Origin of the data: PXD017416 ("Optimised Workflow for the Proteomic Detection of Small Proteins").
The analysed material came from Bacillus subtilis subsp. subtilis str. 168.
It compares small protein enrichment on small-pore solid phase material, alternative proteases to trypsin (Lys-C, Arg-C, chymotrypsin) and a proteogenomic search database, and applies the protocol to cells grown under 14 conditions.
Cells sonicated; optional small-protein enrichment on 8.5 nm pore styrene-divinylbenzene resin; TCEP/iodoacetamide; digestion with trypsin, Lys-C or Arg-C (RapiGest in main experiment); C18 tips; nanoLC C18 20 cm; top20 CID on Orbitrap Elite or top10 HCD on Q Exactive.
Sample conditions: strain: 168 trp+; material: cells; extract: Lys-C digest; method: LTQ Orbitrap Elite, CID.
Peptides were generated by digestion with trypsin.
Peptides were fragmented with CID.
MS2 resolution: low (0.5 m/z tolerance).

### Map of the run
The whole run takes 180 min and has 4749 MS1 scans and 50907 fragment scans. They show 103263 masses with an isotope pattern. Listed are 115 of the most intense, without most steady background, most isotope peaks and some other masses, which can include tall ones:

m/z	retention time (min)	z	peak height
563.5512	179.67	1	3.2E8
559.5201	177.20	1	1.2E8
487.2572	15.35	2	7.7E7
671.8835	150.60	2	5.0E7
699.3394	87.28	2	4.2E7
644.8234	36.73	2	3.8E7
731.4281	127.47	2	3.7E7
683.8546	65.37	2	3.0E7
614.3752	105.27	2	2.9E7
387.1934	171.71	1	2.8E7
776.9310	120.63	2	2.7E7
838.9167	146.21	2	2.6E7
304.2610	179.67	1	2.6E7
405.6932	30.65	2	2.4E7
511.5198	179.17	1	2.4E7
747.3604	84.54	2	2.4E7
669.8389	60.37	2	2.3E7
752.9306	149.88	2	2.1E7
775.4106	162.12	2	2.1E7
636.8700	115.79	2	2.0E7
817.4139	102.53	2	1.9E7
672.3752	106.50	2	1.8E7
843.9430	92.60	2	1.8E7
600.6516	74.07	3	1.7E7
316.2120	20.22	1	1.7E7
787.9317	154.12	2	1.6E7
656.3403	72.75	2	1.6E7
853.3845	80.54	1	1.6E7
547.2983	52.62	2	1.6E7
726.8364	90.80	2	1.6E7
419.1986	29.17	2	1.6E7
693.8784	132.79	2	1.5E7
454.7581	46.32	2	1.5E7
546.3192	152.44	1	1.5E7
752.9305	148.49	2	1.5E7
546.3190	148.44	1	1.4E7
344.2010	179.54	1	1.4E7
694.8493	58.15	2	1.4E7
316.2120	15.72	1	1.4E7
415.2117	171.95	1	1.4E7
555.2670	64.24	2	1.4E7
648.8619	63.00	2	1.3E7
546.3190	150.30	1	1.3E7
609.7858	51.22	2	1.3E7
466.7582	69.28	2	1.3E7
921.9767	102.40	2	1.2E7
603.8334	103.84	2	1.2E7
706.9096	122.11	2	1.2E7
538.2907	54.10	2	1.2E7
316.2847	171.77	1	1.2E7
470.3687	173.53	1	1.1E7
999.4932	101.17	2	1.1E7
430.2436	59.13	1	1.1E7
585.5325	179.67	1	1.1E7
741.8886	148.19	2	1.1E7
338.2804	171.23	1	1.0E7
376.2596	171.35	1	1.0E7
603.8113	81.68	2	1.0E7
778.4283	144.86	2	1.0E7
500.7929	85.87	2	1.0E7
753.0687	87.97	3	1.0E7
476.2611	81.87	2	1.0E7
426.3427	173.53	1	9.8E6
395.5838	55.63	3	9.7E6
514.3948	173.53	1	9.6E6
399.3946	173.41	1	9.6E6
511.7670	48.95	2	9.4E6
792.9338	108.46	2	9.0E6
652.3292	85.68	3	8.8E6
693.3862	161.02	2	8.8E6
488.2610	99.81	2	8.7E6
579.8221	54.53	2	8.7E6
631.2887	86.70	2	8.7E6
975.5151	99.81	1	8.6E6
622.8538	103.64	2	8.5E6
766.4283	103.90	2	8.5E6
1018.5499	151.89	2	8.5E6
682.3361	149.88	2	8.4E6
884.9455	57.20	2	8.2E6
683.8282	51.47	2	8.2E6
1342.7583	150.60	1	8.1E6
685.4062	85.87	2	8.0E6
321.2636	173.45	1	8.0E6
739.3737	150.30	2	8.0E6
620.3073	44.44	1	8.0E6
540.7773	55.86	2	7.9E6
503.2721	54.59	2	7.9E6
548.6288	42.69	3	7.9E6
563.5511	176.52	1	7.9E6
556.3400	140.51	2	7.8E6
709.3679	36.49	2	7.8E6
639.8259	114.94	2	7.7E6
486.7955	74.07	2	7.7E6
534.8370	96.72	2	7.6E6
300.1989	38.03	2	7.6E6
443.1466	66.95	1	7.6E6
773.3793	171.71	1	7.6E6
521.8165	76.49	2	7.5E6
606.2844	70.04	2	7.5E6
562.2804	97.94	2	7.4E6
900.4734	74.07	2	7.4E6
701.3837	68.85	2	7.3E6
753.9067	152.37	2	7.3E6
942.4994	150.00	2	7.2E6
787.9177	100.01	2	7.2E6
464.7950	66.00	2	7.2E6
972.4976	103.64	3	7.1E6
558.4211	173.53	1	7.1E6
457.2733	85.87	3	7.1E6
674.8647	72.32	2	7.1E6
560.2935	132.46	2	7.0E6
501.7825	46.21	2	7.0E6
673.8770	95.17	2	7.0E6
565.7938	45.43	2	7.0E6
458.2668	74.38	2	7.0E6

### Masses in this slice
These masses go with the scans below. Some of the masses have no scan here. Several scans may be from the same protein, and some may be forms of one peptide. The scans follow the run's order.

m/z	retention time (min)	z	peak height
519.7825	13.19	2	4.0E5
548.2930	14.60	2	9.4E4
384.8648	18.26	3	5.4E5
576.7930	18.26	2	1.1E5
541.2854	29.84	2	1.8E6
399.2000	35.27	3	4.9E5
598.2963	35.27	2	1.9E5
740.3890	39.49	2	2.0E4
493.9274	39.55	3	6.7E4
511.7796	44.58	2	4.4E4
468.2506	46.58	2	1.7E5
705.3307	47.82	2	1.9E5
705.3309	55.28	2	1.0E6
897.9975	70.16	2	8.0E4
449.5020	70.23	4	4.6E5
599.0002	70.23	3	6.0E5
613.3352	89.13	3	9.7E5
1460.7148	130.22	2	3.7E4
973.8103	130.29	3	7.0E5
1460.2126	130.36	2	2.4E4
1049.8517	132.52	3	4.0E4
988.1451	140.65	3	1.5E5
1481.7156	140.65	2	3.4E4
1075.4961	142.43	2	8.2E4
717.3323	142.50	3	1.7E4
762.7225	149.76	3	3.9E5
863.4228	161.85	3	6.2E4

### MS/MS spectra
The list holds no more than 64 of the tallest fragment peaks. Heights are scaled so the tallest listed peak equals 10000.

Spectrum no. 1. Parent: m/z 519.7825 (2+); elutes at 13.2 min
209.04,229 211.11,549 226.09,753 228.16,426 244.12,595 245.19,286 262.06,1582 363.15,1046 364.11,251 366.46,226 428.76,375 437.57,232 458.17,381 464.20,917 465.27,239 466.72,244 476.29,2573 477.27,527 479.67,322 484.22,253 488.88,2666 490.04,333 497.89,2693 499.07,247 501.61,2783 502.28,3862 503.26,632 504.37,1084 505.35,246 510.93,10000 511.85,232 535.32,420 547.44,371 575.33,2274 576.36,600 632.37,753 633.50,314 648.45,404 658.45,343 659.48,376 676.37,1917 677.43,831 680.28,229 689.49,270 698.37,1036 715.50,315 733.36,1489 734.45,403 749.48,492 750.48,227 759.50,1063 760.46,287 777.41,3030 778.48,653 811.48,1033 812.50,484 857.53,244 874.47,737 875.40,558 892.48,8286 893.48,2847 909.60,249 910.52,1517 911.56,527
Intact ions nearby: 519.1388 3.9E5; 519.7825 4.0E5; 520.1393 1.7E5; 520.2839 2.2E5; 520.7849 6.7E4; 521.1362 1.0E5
Assignment: ARIYATTDK
Reliability: near certain
Peak labels:
mz,ion
211.11,b2-NH3+
228.16,b2+
244.12,y2-H2O+
262.06,y2+
363.15,y3+
364.11,y3+ 13C
464.20,y4+
465.27,y4+ 13C
476.29,a4+
484.22,y8++
504.37,b4+
505.35,b4+ 13C
510.93,precursor-H2O++
535.32,y5+
575.33,b5+
576.36,b5+ 13C
658.45,b6-H2O+
676.37,b6+
677.43,b6+ 13C
680.28,y6-H2O+
698.37,y6+
759.50,b7-H2O+
777.41,b7+
778.48,b7+ 13C
811.48,y7+
812.50,y7+ 13C
874.47,b8-H2O+
892.48,b8+
893.48,b8+ 13C

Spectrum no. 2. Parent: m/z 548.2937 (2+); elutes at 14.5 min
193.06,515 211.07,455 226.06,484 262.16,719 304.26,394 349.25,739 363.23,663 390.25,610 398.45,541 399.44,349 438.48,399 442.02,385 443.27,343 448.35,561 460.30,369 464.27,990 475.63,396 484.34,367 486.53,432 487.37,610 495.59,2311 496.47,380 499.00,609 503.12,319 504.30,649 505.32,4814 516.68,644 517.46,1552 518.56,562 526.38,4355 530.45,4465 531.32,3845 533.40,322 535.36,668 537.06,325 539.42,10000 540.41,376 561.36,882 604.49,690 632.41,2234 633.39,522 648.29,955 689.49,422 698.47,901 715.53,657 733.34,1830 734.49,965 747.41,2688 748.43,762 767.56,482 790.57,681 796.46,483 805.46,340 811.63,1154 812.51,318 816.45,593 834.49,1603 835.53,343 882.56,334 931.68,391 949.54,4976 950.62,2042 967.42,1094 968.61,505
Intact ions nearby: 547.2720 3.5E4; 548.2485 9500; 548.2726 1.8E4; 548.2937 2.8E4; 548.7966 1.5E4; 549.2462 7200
Against scan 1, this peptide measures about 57.02 Da heavier. Recurring here: that scan's y2+, y3+, y4+, y5+, y6+, y7+ and y8++. Shifted by that mass: scan 1's b4+ to 561.36, b5+ to 632.41, b6+ to 733.34, b7+ to 834.49, b8+ to 949.54.
Assignment: [+57.0215]-ARIYATTDK
Reliability: likely
Peak labels:
mz,ion
262.16,y2+
363.23,y3+
464.27,y4+
484.34,y8++
533.40,a4+
535.36,y5+
539.42,precursor-H2O++
561.36,b4+
632.41,b5+
633.39,b5+ 13C
698.47,y6+
733.34,b6+
734.49,b6+ 13C
811.63,y7+
812.51,y7+ 13C
816.45,b7-H2O+
834.49,b7+
835.53,b7+ 13C
949.54,b8+
950.62,b8+ 13C
967.42,y8+
968.61,y8+ 13C

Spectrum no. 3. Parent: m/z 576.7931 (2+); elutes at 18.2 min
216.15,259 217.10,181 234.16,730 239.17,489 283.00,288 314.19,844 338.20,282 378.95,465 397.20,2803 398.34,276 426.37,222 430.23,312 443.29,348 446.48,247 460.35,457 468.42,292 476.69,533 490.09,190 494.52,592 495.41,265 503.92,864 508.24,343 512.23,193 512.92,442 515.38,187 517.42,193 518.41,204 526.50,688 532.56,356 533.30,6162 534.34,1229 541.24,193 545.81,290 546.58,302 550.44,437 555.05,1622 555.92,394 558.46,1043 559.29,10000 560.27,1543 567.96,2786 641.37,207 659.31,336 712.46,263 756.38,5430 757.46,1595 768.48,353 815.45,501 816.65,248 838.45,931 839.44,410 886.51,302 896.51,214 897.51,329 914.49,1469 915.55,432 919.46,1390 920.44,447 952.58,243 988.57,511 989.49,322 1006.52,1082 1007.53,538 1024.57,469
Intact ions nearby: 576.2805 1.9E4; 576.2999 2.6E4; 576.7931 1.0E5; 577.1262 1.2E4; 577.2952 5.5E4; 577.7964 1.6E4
Assignment: THVRFDYSK
Reliability: near certain
Peak labels:
mz,ion
216.15,y2-H2O+
234.16,y2+
239.17,b2+
338.20,b3+
397.20,y3+
398.34,y3+ 13C
503.92,b8++
512.23,y4+
567.96,precursor-H2O++
659.31,y5+
756.38,b6+
757.46,b6+ 13C
815.45,y6+
896.51,y7-H2O+
897.51,y7-NH3+
914.49,y7+
915.55,y7+ 13C
919.46,b7+
920.44,b7+ 13C
988.57,b8-H2O+
1006.52,b8+
1007.53,b8+ 13C

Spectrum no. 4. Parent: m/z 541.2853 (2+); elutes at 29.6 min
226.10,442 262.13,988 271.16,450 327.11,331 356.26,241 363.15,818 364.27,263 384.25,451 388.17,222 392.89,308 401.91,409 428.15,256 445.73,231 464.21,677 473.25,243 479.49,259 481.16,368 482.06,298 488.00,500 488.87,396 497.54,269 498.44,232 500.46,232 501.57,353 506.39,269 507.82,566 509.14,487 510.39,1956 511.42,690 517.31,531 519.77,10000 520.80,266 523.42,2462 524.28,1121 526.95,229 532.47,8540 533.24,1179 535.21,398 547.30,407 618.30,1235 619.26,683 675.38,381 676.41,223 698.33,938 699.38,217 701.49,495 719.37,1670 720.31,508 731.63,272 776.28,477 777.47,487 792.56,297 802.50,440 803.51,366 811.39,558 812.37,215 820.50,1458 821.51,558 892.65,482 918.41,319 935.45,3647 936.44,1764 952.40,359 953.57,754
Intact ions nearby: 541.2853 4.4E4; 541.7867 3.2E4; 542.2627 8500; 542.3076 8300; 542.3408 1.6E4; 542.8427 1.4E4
Against scan 1, the neutral mass is about 43.01 Da heavier. Shared peaks include scan 1's y2+, y3+, y4+, y5+, y6+ and y7+. Shifted by that mass: scan 1's b2+ to 271.16, b4+ to 547.30, b5+ to 618.30, b6+ to 719.37, b7+ to 820.50.
Assignment: [+43.0058]-ARIYATTDK
Reliability: very likely
Peak labels:
mz,ion
262.13,y2+
271.16,b2+
356.26,a3+
363.15,y3+
364.27,y3+ 13C
384.25,b3+
464.21,y4+
517.31,y5-H2O+
532.47,precursor-H2O++
535.21,y5+
547.30,b4+
618.30,b5+
698.33,y6+
699.38,y6+ 13C
719.37,b6+
720.31,b6+ 13C
802.50,b7-H2O+
811.39,y7+
812.37,y7+ 13C
820.50,b7+
821.51,b7+ 13C
918.41,b8-NH3+
935.45,b8+
936.44,b8+ 13C

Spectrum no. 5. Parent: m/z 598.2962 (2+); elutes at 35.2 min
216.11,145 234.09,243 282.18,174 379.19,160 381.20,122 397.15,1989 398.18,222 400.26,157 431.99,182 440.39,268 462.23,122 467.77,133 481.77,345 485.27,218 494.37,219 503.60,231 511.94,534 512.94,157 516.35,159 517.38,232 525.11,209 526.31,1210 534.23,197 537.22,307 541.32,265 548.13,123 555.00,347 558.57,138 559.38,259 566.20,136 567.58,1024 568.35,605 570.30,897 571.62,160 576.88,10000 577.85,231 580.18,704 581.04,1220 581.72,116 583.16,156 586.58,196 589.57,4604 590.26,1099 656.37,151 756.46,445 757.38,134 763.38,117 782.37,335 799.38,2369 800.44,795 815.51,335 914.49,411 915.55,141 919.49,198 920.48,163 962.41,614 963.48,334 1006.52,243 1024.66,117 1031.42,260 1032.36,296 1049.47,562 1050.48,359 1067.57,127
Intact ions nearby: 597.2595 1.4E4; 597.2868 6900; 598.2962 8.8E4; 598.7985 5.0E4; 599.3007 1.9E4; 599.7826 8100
Compared with scan 3, this peptide measures about 43.01 Da heavier. The peaks in common include scan 3's y2+, y3+, y6+ and y7+. Shifted by that mass: that scan's b6+ to 799.38, b7+ to 962.41, b8+ to 1049.47.
Assignment: [+43.0058]-THVRFDYSK
Reliability: very likely
Peak labels:
mz,ion
234.09,y2+
397.15,y3+
398.18,y3+ 13C
526.31,y8++
537.22,b4+
589.57,precursor-H2O++
590.26,precursor-NH3++
782.37,b6-NH3+
799.38,b6+
800.44,b6+ 13C
815.51,y6+
914.49,y7+
915.55,y7+ 13C
962.41,b7+
963.48,b7+ 13C
1031.42,b8-H2O+
1032.36,b8-NH3+
1049.47,b8+
1050.48,b8+ 13C

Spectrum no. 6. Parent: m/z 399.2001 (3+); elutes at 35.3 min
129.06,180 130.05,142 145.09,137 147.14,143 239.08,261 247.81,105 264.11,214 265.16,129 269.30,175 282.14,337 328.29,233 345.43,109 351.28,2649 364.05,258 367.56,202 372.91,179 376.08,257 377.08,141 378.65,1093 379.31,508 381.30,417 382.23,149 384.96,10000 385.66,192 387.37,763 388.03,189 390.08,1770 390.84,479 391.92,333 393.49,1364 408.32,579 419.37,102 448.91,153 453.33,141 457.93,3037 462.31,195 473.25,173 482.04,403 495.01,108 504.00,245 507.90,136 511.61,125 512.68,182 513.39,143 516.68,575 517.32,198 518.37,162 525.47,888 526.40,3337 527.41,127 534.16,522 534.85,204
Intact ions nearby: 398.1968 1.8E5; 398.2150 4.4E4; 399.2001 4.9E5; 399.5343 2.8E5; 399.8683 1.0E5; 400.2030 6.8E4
Against scan 3, the neutral mass is about 43.01 Da heavier. Shifted by that mass, divided by the ion's charge: scan 3's b2+ to 282.14, b3+ to 381.30, b8++ to 525.47.
Assignment: [+43.0058]-THVRFDYSK
Reliability: very likely
Peak labels:
mz,ion
264.11,b2-H2O+
282.14,b2+
351.28,y8+++
381.30,b3+
382.23,b3+ 13C
393.49,precursor-H2O+++
408.32,y6++
457.93,y7++
525.47,b8++
526.40,y8++

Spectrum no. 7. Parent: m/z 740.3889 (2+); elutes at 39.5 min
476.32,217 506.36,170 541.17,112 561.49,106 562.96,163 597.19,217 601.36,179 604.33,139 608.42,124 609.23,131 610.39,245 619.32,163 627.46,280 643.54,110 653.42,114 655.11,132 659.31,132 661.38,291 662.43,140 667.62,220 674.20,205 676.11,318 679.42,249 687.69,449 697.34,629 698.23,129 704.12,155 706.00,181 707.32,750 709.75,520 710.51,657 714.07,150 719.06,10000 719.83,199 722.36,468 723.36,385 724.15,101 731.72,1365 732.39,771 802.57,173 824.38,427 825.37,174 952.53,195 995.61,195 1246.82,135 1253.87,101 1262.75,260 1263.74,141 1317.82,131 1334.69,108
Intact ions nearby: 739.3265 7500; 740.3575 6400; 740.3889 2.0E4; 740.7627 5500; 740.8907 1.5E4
Assignment: [+43.0058]-LLEEKYGKEEAK
Reliability: long shot
Other contenders: LLEEK[+43.0058]YGKEEAK (long shot)
These differ only in where the modification sits.
Peak labels (first sequence):
mz,ion
476.32,y4+
661.38,y6+
662.43,y6+ 13C
731.72,precursor-H2O++
824.38,y7+
825.37,y7+ 13C
1262.75,b10+
1263.74,b10+ 13C

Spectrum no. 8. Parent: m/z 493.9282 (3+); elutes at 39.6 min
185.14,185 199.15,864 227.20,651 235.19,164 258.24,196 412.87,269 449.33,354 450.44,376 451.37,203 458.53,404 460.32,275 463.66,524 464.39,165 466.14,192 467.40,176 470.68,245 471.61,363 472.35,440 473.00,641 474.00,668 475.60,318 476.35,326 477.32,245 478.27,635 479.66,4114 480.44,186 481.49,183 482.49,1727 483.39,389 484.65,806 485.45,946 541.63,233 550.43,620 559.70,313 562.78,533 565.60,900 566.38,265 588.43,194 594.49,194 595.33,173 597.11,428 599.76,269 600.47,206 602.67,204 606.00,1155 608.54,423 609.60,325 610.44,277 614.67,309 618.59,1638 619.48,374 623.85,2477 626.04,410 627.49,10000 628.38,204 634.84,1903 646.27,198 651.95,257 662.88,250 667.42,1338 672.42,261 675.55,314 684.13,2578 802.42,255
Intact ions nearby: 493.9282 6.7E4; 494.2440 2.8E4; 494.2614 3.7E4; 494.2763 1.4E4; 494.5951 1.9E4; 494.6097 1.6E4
Assignment: LLEEK[+43.0058]YGKEEAK
Reliability: toss-up
Other contenders: LLEEKYGK[+43.0058]EEAK (long shot)
These differ only in where the modification sits.
Peak labels (first sequence):
mz,ion
199.15,a2+
227.20,b2+
476.35,y4+
485.45,b4+
562.78,y9++
627.49,y10++
667.42,b11++
684.13,y11++

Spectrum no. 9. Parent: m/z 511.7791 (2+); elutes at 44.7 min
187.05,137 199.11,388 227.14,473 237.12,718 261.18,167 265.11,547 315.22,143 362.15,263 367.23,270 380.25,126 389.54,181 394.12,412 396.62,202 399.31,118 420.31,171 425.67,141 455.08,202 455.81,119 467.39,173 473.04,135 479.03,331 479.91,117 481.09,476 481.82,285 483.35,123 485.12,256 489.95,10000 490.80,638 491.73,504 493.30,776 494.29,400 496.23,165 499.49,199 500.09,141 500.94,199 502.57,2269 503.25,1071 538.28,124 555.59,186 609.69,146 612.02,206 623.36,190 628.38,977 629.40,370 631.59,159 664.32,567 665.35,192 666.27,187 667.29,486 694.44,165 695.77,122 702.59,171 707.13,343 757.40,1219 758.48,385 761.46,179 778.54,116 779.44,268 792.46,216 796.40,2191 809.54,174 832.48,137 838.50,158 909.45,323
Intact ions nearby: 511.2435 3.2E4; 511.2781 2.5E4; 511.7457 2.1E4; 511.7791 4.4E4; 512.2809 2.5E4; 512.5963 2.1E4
Assignment: LLEEK[+43.0058]YGK
Reliability: likely
Other contenders: LLEEKYGK[+43.0058] (long shot)
These differ only in where the modification sits.
Peak labels (first sequence):
mz,ion
199.11,a2+
227.14,b2+
367.23,y3+
485.12,b4+
502.57,precursor-H2O++
628.38,a5+
667.29,y5+
796.40,y6+
909.45,y7+

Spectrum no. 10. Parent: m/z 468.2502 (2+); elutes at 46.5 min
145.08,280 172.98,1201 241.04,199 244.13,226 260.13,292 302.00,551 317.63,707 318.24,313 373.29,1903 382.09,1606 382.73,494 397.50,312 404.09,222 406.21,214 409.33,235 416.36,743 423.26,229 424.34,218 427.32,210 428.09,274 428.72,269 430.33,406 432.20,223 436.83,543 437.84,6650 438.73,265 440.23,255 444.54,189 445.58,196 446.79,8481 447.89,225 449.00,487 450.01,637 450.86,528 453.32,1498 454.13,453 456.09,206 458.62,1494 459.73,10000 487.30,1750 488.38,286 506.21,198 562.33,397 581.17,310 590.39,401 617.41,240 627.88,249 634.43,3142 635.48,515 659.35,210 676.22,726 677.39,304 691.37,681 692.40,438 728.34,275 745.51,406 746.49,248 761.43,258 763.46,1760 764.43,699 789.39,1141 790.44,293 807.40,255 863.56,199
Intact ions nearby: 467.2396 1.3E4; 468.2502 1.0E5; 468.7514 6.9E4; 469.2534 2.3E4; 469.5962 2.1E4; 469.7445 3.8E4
Assignment: [+43.0058]-EEFARIK
Reliability: very likely
Peak labels:
mz,ion
145.08,a1+
172.98,b1+
260.13,y2+
302.00,b2+
373.29,y6-H2O++
382.09,y6++
416.36,y3+
449.00,b3+
487.30,y4+
488.38,y4+ 13C
617.41,y5-NH3+
634.43,y5+
635.48,y5+ 13C
676.22,b5+
677.39,b5+ 13C
763.46,y6+
764.43,y6+ 13C
789.39,b6+
790.44,b6+ 13C

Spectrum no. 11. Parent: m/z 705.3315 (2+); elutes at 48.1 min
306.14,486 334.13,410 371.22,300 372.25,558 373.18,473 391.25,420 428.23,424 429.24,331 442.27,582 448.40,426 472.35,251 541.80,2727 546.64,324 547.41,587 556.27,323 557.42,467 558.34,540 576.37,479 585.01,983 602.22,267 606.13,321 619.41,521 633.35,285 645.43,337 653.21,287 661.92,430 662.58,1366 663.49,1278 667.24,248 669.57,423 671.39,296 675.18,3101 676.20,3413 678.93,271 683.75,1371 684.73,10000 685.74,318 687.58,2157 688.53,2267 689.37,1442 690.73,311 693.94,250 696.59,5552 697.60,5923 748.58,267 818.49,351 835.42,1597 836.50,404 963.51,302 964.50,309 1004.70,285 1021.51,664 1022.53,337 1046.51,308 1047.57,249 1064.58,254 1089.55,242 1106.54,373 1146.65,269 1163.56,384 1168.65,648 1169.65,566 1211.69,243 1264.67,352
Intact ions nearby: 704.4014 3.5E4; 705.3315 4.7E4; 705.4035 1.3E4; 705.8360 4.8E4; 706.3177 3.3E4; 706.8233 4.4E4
Assignment: QLFGESEGK[+43.0058]DEK
Reliability: very likely
Peak labels:
mz,ion
371.22,b3-H2O+
372.25,b3-NH3+
391.25,y3+
428.23,b4-H2O+
547.41,a5+
557.42,b5-H2O+
558.34,b5-NH3+
585.01,y10++
619.41,y5+
645.43,b6-NH3+
662.58,b6+
696.59,precursor-H2O++
748.58,y6+
818.49,y7-NH3+
835.42,y7+
836.50,y7+ 13C
964.50,y8+
1021.51,y9+
1022.53,y9+ 13C
1168.65,y10+
1169.65,y10+ 13C
1264.67,y11-NH3+

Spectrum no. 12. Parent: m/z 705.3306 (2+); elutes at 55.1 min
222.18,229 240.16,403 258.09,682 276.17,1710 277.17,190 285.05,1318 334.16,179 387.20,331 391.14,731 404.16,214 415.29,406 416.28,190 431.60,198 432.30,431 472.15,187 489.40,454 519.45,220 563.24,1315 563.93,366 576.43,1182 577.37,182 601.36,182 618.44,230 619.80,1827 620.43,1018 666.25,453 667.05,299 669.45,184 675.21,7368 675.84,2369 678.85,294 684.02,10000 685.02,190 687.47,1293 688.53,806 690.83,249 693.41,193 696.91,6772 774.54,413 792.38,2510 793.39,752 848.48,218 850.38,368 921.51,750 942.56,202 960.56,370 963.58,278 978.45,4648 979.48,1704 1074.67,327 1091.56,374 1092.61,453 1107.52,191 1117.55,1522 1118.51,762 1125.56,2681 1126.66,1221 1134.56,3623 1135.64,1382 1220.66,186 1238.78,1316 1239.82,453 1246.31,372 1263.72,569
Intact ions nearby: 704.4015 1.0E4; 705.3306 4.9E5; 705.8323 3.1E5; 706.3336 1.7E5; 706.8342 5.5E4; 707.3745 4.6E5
Assignment: [+43.0058]-QLFGESEGKDEK
Reliability: very likely
Peak labels:
mz,ion
258.09,y2-H2O+
276.17,y2+
285.05,b2+
391.14,y3+
404.16,a3+
415.29,b3-NH3+
432.30,b3+
489.40,b4+
519.45,y4+
563.24,y10++
576.43,y5+
577.37,y5+ 13C
601.36,b5-NH3+
618.44,b5+
619.80,y11++
687.47,b6-H2O+ or y6-H2O+
792.38,y7+
793.39,y7+ 13C
921.51,y8+
960.56,y9-H2O+
978.45,y9+
979.48,y9+ 13C
1107.52,y10-H2O+
1117.55,b10-NH3+
1118.51,b10-NH3+ 13C
1125.56,y10+
1126.66,y10+ 13C
1134.56,b10+
1135.64,b10+ 13C
1220.66,y11-H2O+
1238.78,y11+
1239.82,y11+ 13C
1263.72,b11+

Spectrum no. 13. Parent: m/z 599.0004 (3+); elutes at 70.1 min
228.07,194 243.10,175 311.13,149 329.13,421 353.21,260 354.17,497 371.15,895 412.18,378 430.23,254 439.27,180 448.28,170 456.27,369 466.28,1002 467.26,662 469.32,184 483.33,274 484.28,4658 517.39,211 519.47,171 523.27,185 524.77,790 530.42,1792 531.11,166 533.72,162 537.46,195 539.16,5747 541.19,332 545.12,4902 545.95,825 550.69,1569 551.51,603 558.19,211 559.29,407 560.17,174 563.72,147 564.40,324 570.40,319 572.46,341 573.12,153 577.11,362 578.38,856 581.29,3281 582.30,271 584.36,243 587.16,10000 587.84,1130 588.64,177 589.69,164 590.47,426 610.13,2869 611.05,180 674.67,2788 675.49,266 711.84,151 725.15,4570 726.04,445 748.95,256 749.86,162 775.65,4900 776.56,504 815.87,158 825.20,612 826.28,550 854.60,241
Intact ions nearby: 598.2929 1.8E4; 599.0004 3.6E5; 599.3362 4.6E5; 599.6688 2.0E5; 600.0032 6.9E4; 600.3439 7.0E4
Assignment: SGTTTEPAIAFRIFRK
Reliability: near certain
Peak labels:
mz,ion
329.13,b4-H2O+
539.16,b11++
550.69,b15+++
559.29,b6-H2O+
560.17,b6-H2O+ 13C
577.11,b6+
610.13,y10++
674.67,y11++
725.15,y12++
775.65,y13++
854.60,y15++

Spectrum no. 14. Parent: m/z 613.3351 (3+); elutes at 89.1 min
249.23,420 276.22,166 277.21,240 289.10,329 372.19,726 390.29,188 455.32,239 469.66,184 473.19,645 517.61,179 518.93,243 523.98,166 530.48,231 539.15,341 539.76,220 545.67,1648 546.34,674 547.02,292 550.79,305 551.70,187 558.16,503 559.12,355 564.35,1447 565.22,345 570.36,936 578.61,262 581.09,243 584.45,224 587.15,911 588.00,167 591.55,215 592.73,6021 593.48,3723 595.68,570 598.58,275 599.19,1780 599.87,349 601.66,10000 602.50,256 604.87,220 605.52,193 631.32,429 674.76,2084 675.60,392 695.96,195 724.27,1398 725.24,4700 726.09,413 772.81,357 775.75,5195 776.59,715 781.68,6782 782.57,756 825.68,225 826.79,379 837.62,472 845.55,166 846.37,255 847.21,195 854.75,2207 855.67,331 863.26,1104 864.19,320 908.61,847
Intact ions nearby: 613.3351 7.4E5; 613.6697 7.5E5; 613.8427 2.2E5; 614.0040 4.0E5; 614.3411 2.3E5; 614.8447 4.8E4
Assignment: [+43.0058]-SGTTTEPAIAFRIFRK
Reliability: long shot
Peak labels:
mz,ion
289.10,b3+
372.19,b4-H2O+
473.19,b5-H2O+
546.34,y4-NH3+
570.36,y15+++
674.76,y11++
725.24,y12++
775.75,y13++
854.75,y15++

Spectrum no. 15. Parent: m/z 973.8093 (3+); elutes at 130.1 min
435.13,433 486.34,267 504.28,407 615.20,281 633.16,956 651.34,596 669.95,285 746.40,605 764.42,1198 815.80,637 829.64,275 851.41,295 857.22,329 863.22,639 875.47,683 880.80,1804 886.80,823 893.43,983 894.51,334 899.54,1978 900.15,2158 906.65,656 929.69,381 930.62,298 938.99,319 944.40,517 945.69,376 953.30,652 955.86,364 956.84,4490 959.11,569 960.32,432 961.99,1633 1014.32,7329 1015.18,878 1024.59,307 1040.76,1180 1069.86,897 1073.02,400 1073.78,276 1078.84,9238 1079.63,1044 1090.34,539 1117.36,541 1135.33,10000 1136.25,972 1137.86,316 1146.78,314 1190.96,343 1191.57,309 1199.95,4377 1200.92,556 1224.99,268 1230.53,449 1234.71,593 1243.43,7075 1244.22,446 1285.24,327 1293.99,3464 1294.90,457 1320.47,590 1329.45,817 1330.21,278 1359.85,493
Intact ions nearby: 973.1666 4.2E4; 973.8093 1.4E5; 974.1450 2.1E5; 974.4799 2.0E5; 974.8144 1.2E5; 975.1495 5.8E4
Assignment: DFATSELEDNPAYQYAVVRNVLYNK
Reliability: near certain
Peak labels:
mz,ion
435.13,b4+
504.28,b5-H2O+
633.16,b6-H2O+
651.34,b6+
746.40,b7-H2O+
764.42,b7+
875.47,b8-H2O+
886.80,y23+++
893.43,b8+
894.51,b8+ 13C
899.54,y15++ or b16-H2O++
906.65,y7+
956.84,y16++
1014.32,y17++
1069.86,y18-H2O++
1078.84,y18++
1135.33,y19++
1199.95,y20++
1243.43,y21++
1293.99,y22++
1329.45,y23++

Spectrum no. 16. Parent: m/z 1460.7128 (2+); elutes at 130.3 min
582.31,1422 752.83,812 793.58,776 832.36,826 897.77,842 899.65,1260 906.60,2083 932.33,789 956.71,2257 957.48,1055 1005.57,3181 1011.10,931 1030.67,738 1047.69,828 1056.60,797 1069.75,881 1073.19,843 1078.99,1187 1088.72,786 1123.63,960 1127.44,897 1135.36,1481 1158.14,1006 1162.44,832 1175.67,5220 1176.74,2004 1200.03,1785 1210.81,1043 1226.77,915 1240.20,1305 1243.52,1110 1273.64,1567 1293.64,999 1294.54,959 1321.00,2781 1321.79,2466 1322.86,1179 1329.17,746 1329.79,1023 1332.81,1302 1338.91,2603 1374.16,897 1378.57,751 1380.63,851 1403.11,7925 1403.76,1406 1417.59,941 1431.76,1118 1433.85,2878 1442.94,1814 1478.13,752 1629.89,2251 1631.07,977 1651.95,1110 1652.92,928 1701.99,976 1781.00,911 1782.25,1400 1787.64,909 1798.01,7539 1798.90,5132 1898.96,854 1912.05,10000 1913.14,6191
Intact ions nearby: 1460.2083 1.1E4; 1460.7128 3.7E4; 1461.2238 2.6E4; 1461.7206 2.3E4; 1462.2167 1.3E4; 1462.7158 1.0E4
Assignment: DFATSELEDNPAYQYAVVRNVLYNK via the M+1 peak
Reliability: likely
Other contenders: DFATSELEDN[+0.9840]PAYQYAVVRNVLYNK (long shot)
Either deamidation, or the instrument picked a heavier isotope.
Peak labels (first sequence):
mz,ion
899.65,y15++
906.60,y7+
956.71,y16++
1005.57,y8+
1069.75,y18-H2O++
1135.36,y19++
1175.67,y10+
1176.74,y10+ 13C
1273.64,b12-NH3+
1293.64,y22++
1329.17,y23++
1338.91,y11+
1403.11,y24++
1629.89,y13+
1631.07,y13+ 13C
1781.00,y15-NH3+
1798.01,y15+
1798.90,y15+ 13C
1912.05,y16+
1913.14,y16+ 13C

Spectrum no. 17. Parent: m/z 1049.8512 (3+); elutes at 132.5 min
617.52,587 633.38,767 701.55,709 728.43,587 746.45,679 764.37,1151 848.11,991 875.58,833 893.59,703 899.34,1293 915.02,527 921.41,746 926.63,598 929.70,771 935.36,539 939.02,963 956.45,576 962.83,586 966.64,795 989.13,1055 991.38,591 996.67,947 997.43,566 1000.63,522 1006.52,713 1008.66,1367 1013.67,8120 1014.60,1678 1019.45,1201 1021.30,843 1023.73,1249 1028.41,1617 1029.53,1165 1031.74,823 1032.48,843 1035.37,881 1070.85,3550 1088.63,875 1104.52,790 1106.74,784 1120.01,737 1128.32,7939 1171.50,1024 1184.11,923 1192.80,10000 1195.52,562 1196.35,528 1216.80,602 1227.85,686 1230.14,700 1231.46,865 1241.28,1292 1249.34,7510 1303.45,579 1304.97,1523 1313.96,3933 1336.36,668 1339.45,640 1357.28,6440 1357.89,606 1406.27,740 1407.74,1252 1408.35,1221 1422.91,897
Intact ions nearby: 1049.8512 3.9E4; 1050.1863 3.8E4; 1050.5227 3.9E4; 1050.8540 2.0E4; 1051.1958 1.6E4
Assignment: no confident match

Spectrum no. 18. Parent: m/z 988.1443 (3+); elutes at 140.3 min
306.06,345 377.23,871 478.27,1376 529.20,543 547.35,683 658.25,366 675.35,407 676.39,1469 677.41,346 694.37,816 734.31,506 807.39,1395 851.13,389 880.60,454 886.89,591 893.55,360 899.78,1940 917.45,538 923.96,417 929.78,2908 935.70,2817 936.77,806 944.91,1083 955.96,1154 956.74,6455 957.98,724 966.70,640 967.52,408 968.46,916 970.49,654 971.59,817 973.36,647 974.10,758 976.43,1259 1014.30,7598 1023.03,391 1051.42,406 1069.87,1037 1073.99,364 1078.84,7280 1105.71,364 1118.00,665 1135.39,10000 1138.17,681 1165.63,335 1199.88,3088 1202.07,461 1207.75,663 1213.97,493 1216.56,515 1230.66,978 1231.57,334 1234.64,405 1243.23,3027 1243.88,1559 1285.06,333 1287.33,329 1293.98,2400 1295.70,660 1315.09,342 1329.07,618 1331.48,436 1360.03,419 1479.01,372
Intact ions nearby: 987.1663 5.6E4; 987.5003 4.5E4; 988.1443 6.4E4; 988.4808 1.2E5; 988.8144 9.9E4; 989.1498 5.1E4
Against scan 15, this peptide measures about 43.01 Da heavier. Recurring here: that scan's y16++, y17++, y18++, y19++, y20++, y21++ and y22++. Moved by the same mass: that scan's b4+ to 478.27, b6+ to 694.37, b7+ to 807.39.
Assignment: [+43.0058]-DFATSELEDNPAYQYAVVRNVLYNK
Reliability: very likely
Peak labels:
mz,ion
306.06,b2+
377.23,b3+
478.27,b4+
547.35,b5-H2O+
676.39,b6-H2O+ or y17+++
694.37,b6+
807.39,b7+
851.13,y14++
899.78,y15++
929.78,b16++ or y24-H2O+++
935.70,y24+++
956.74,y16++
970.49,b17-H2O++
1014.30,y17++
1051.42,b9+
1069.87,y18-H2O++
1078.84,y18++
1135.39,y19++
1165.63,b10+
1199.88,y20++
1243.23,y21++
1293.98,y22++

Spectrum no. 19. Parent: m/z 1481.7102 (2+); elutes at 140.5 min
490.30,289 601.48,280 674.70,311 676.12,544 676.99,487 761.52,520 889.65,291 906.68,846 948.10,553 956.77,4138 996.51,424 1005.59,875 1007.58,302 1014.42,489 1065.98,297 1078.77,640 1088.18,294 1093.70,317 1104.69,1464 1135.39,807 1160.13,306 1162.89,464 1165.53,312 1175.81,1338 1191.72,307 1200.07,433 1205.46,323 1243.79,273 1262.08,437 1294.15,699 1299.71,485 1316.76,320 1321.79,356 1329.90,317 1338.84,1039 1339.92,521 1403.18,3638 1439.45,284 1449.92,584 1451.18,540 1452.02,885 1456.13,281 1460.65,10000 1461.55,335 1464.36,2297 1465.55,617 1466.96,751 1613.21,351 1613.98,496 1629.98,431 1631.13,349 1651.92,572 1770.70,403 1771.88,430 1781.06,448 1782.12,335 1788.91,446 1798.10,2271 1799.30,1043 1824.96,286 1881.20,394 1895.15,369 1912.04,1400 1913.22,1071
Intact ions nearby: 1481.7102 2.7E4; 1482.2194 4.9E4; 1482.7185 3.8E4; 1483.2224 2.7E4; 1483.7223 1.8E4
The same neutral mass as scan 18, in a different charge state and at about the same time. Shared peaks include scan 18's b10+, y16++, y18++ and y19++.
Assignment: [+43.0058]-DFATSELEDNPAYQYAVVRNVLYNK
Reliability: likely
Peak labels:
mz,ion
889.65,y7-NH3+
906.68,y7+
956.77,y16++
1005.59,y8+
1078.77,y18++
1104.69,y9+
1135.39,y19++
1165.53,b10+
1175.81,y10+
1316.76,b12-NH3+
1321.79,y11-NH3+
1338.84,y11+
1339.92,y11+ 13C
1403.18,y24++
1449.92,y12-NH3+
1466.96,y12+
1629.98,y13+
1631.13,y13+ 13C
1770.70,b15-NH3+
1771.88,b15-NH3+ 13C
1781.06,y15-NH3+
1782.12,y15-NH3+ 13C
1798.10,y15+
1895.15,y16-NH3+
1912.04,y16+
1913.22,y16+ 13C

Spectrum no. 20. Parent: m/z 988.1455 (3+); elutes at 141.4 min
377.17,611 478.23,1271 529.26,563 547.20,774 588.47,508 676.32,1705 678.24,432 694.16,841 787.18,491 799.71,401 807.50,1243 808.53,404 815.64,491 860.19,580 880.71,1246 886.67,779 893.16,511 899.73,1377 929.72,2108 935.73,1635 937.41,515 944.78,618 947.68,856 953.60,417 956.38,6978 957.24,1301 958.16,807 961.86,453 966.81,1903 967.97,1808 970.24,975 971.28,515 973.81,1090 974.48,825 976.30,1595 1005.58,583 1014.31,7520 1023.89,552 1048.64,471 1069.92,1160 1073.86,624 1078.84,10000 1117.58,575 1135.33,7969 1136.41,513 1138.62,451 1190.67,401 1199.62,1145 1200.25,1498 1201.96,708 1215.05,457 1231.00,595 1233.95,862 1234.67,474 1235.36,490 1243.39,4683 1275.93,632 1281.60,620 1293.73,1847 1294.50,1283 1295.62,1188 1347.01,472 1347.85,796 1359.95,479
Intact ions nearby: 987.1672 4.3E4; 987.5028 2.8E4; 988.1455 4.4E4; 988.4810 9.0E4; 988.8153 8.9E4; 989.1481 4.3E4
Assignment: [+43.0058]-DFATSELEDNPAYQYAVVRNVLYNK
Reliability: toss-up
Peak labels:
mz,ion
377.17,b3+
478.23,b4+
547.20,b5-H2O+
588.47,y10++
676.32,b6-H2O+ or y17+++
694.16,b6+
807.50,b7+
808.53,b7+ 13C
815.64,y13++
899.73,y15++
929.72,b16++ or y24-H2O+++
935.73,y24+++
956.38,y16++
1005.58,y8+
1014.31,y17++
1078.84,y18++
1135.33,y19++
1199.62,y20++
1243.39,y21++
1293.73,y22++

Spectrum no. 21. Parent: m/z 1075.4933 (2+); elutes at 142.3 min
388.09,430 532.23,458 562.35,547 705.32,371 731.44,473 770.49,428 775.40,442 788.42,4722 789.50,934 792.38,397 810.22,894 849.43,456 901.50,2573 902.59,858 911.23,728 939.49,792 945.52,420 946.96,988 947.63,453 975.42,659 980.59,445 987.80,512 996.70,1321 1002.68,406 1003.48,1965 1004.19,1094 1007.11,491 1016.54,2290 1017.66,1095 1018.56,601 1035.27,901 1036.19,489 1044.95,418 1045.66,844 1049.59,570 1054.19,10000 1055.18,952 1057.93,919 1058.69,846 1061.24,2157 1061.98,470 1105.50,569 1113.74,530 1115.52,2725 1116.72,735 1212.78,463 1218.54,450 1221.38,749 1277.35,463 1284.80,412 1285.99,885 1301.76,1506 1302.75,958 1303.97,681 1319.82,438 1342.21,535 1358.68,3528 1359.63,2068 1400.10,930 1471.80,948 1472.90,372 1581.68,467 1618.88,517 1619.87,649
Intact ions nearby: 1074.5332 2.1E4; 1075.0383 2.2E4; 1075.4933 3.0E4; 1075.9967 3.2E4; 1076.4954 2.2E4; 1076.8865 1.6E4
Assignment: [+43.0058]-TGAGSDFLGWVDLPEHYDK
Reliability: very likely
Peak labels:
mz,ion
532.23,b6+
562.35,y4+
770.49,y6-H2O+
775.40,b8-NH3+
788.42,y6+
789.50,y6+ 13C
792.38,b8+
810.22,y13++
849.43,b9+
901.50,y7+
902.59,y7+ 13C
911.23,y15++
939.49,y16++
1003.48,y18++
1016.54,y8+
1017.66,y8+ 13C
1115.52,y9+
1116.72,y9+ 13C
1301.76,y10+
1302.75,y10+ 13C
1358.68,y11+
1359.63,y11+ 13C
1471.80,y12+
1472.90,y12+ 13C
1618.88,y13+
1619.87,y13+ 13C

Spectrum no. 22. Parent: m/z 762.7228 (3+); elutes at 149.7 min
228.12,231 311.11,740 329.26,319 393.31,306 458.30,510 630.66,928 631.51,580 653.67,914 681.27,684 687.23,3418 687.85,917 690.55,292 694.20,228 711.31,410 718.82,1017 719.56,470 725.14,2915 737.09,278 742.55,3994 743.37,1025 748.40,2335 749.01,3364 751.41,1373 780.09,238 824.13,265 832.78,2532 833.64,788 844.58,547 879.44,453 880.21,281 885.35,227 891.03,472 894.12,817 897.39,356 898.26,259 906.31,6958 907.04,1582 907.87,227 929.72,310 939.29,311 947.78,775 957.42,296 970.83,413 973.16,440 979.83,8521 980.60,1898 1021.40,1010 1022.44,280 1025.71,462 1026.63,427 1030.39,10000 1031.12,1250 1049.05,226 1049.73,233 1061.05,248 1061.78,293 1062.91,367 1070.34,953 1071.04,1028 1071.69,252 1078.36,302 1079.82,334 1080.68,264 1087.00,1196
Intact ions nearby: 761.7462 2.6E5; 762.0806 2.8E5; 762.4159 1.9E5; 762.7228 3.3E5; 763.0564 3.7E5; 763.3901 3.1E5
Assignment: [+43.0058]-ALTFFNEHELTYLRDFVK
Reliability: very likely
Peak labels:
mz,ion
228.12,b2+
329.26,b3+
393.31,y3+
458.30,b4-H2O+
653.67,y15+++
687.23,y16+++
725.14,y17+++
832.78,y13++
906.31,y14++
979.83,y15++
1030.39,y16++
1070.34,b17++
1087.00,y17++

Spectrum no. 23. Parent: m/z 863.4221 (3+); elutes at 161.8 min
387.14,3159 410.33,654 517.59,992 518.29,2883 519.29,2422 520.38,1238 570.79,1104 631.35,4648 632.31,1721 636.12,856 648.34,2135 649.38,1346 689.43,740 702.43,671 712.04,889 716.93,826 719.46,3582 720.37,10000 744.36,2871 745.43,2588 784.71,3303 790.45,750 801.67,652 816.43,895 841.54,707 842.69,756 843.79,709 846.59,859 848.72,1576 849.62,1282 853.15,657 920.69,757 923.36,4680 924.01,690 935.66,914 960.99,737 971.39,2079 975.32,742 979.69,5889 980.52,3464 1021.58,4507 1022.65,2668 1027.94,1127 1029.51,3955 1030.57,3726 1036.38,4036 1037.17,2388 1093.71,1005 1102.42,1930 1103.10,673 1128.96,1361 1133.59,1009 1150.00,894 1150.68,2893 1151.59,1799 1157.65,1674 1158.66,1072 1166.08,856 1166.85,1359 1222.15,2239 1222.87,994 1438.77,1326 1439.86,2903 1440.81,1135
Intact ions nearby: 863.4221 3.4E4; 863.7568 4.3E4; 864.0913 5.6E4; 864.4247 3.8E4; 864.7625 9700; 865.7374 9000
Assignment: [+43.0058]-TIEMLINYEPALQYFAEWWK
Reliability: likely
Peak labels:
mz,ion
387.14,b3+
518.29,b4+
519.29,y3+
631.35,b5+
632.31,b5+ 13C
636.12,y9++
648.34,y4+
702.43,y5-NH3+
719.46,y5+
744.36,b6+
784.71,y12++
841.54,b7-NH3+
853.15,b14-H2O++
923.36,y14++
935.66,b15++
979.69,y15++
1021.58,b8+
1022.65,b8+ 13C
1029.51,y7+
1036.38,y16++
1128.96,b18++
1133.59,b9-NH3+
1150.68,b9+
1151.59,b9+ 13C
1157.65,y8+
1158.66,y8+ 13C
1166.08,y18++
1222.87,y19++
1438.77,y11+

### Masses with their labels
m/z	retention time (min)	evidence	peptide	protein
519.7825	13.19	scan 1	ARIYATTDK	pgi
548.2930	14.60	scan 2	[+57.0215]-ARIYATTDK (uncertain)	pgi, if the peptide is right
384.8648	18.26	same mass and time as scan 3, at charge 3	THVRFDYSK	pgi
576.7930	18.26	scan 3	THVRFDYSK	pgi
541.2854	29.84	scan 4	[+43.0058]-ARIYATTDK	pgi
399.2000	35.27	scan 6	[+43.0058]-THVRFDYSK	pgi
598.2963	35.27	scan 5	[+43.0058]-THVRFDYSK	pgi
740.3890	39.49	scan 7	[+43.0058]-LLEEKYGKEEAK (only a guess)	pgi, if the peptide is right
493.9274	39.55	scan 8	LLEEK[+43.0058]YGKEEAK (site uncertain)	pgi
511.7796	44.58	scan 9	LLEEK[+43.0058]YGK (site uncertain)	pgi
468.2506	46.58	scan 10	[+43.0058]-EEFARIK	pgi
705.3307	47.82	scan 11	QLFGESEGK[+43.0058]DEK	pgi
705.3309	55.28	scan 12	[+43.0058]-QLFGESEGKDEK	pgi
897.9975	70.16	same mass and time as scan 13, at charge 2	SGTTTEPAIAFRIFRK	pgi
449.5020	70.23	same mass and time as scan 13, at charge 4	SGTTTEPAIAFRIFRK	pgi
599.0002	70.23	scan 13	SGTTTEPAIAFRIFRK	pgi
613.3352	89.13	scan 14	[+43.0058]-SGTTTEPAIAFRIFRK (only a guess)	pgi, if the peptide is right
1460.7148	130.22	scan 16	DFATSELEDNPAYQYAVVRNVLYNK via the M+1 peak (uncertain)	pgi
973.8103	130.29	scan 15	DFATSELEDNPAYQYAVVRNVLYNK	pgi
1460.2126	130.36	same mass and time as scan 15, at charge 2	DFATSELEDNPAYQYAVVRNVLYNK	pgi
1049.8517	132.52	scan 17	unlabelled	-
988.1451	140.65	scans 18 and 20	[+43.0058]-DFATSELEDNPAYQYAVVRNVLYNK	pgi
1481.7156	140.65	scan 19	[+43.0058]-DFATSELEDNPAYQYAVVRNVLYNK (uncertain)	pgi, if the peptide is right
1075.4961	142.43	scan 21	[+43.0058]-TGAGSDFLGWVDLPEHYDK	pgi
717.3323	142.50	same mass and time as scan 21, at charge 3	[+43.0058]-TGAGSDFLGWVDLPEHYDK	pgi
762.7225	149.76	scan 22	[+43.0058]-ALTFFNEHELTYLRDFVK	pgi
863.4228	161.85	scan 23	[+43.0058]-TIEMLINYEPALQYFAEWWK (uncertain)	pgi, if the peptide is right

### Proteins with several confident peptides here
- Scans 1, 3, 4, 5, 6, 8, 9, 10, 11, 12, 13, 15, 16, 18, 21 and 22: 10 peptides of Glucose-6-phosphate isomerase (pgi, P80860). These scans cover residues 2-28, 38-63, 145-181, 239-263 and 286-297 of its 450 residues. Scans 2, 7, 14, 19, 20 and 23 may belong here too.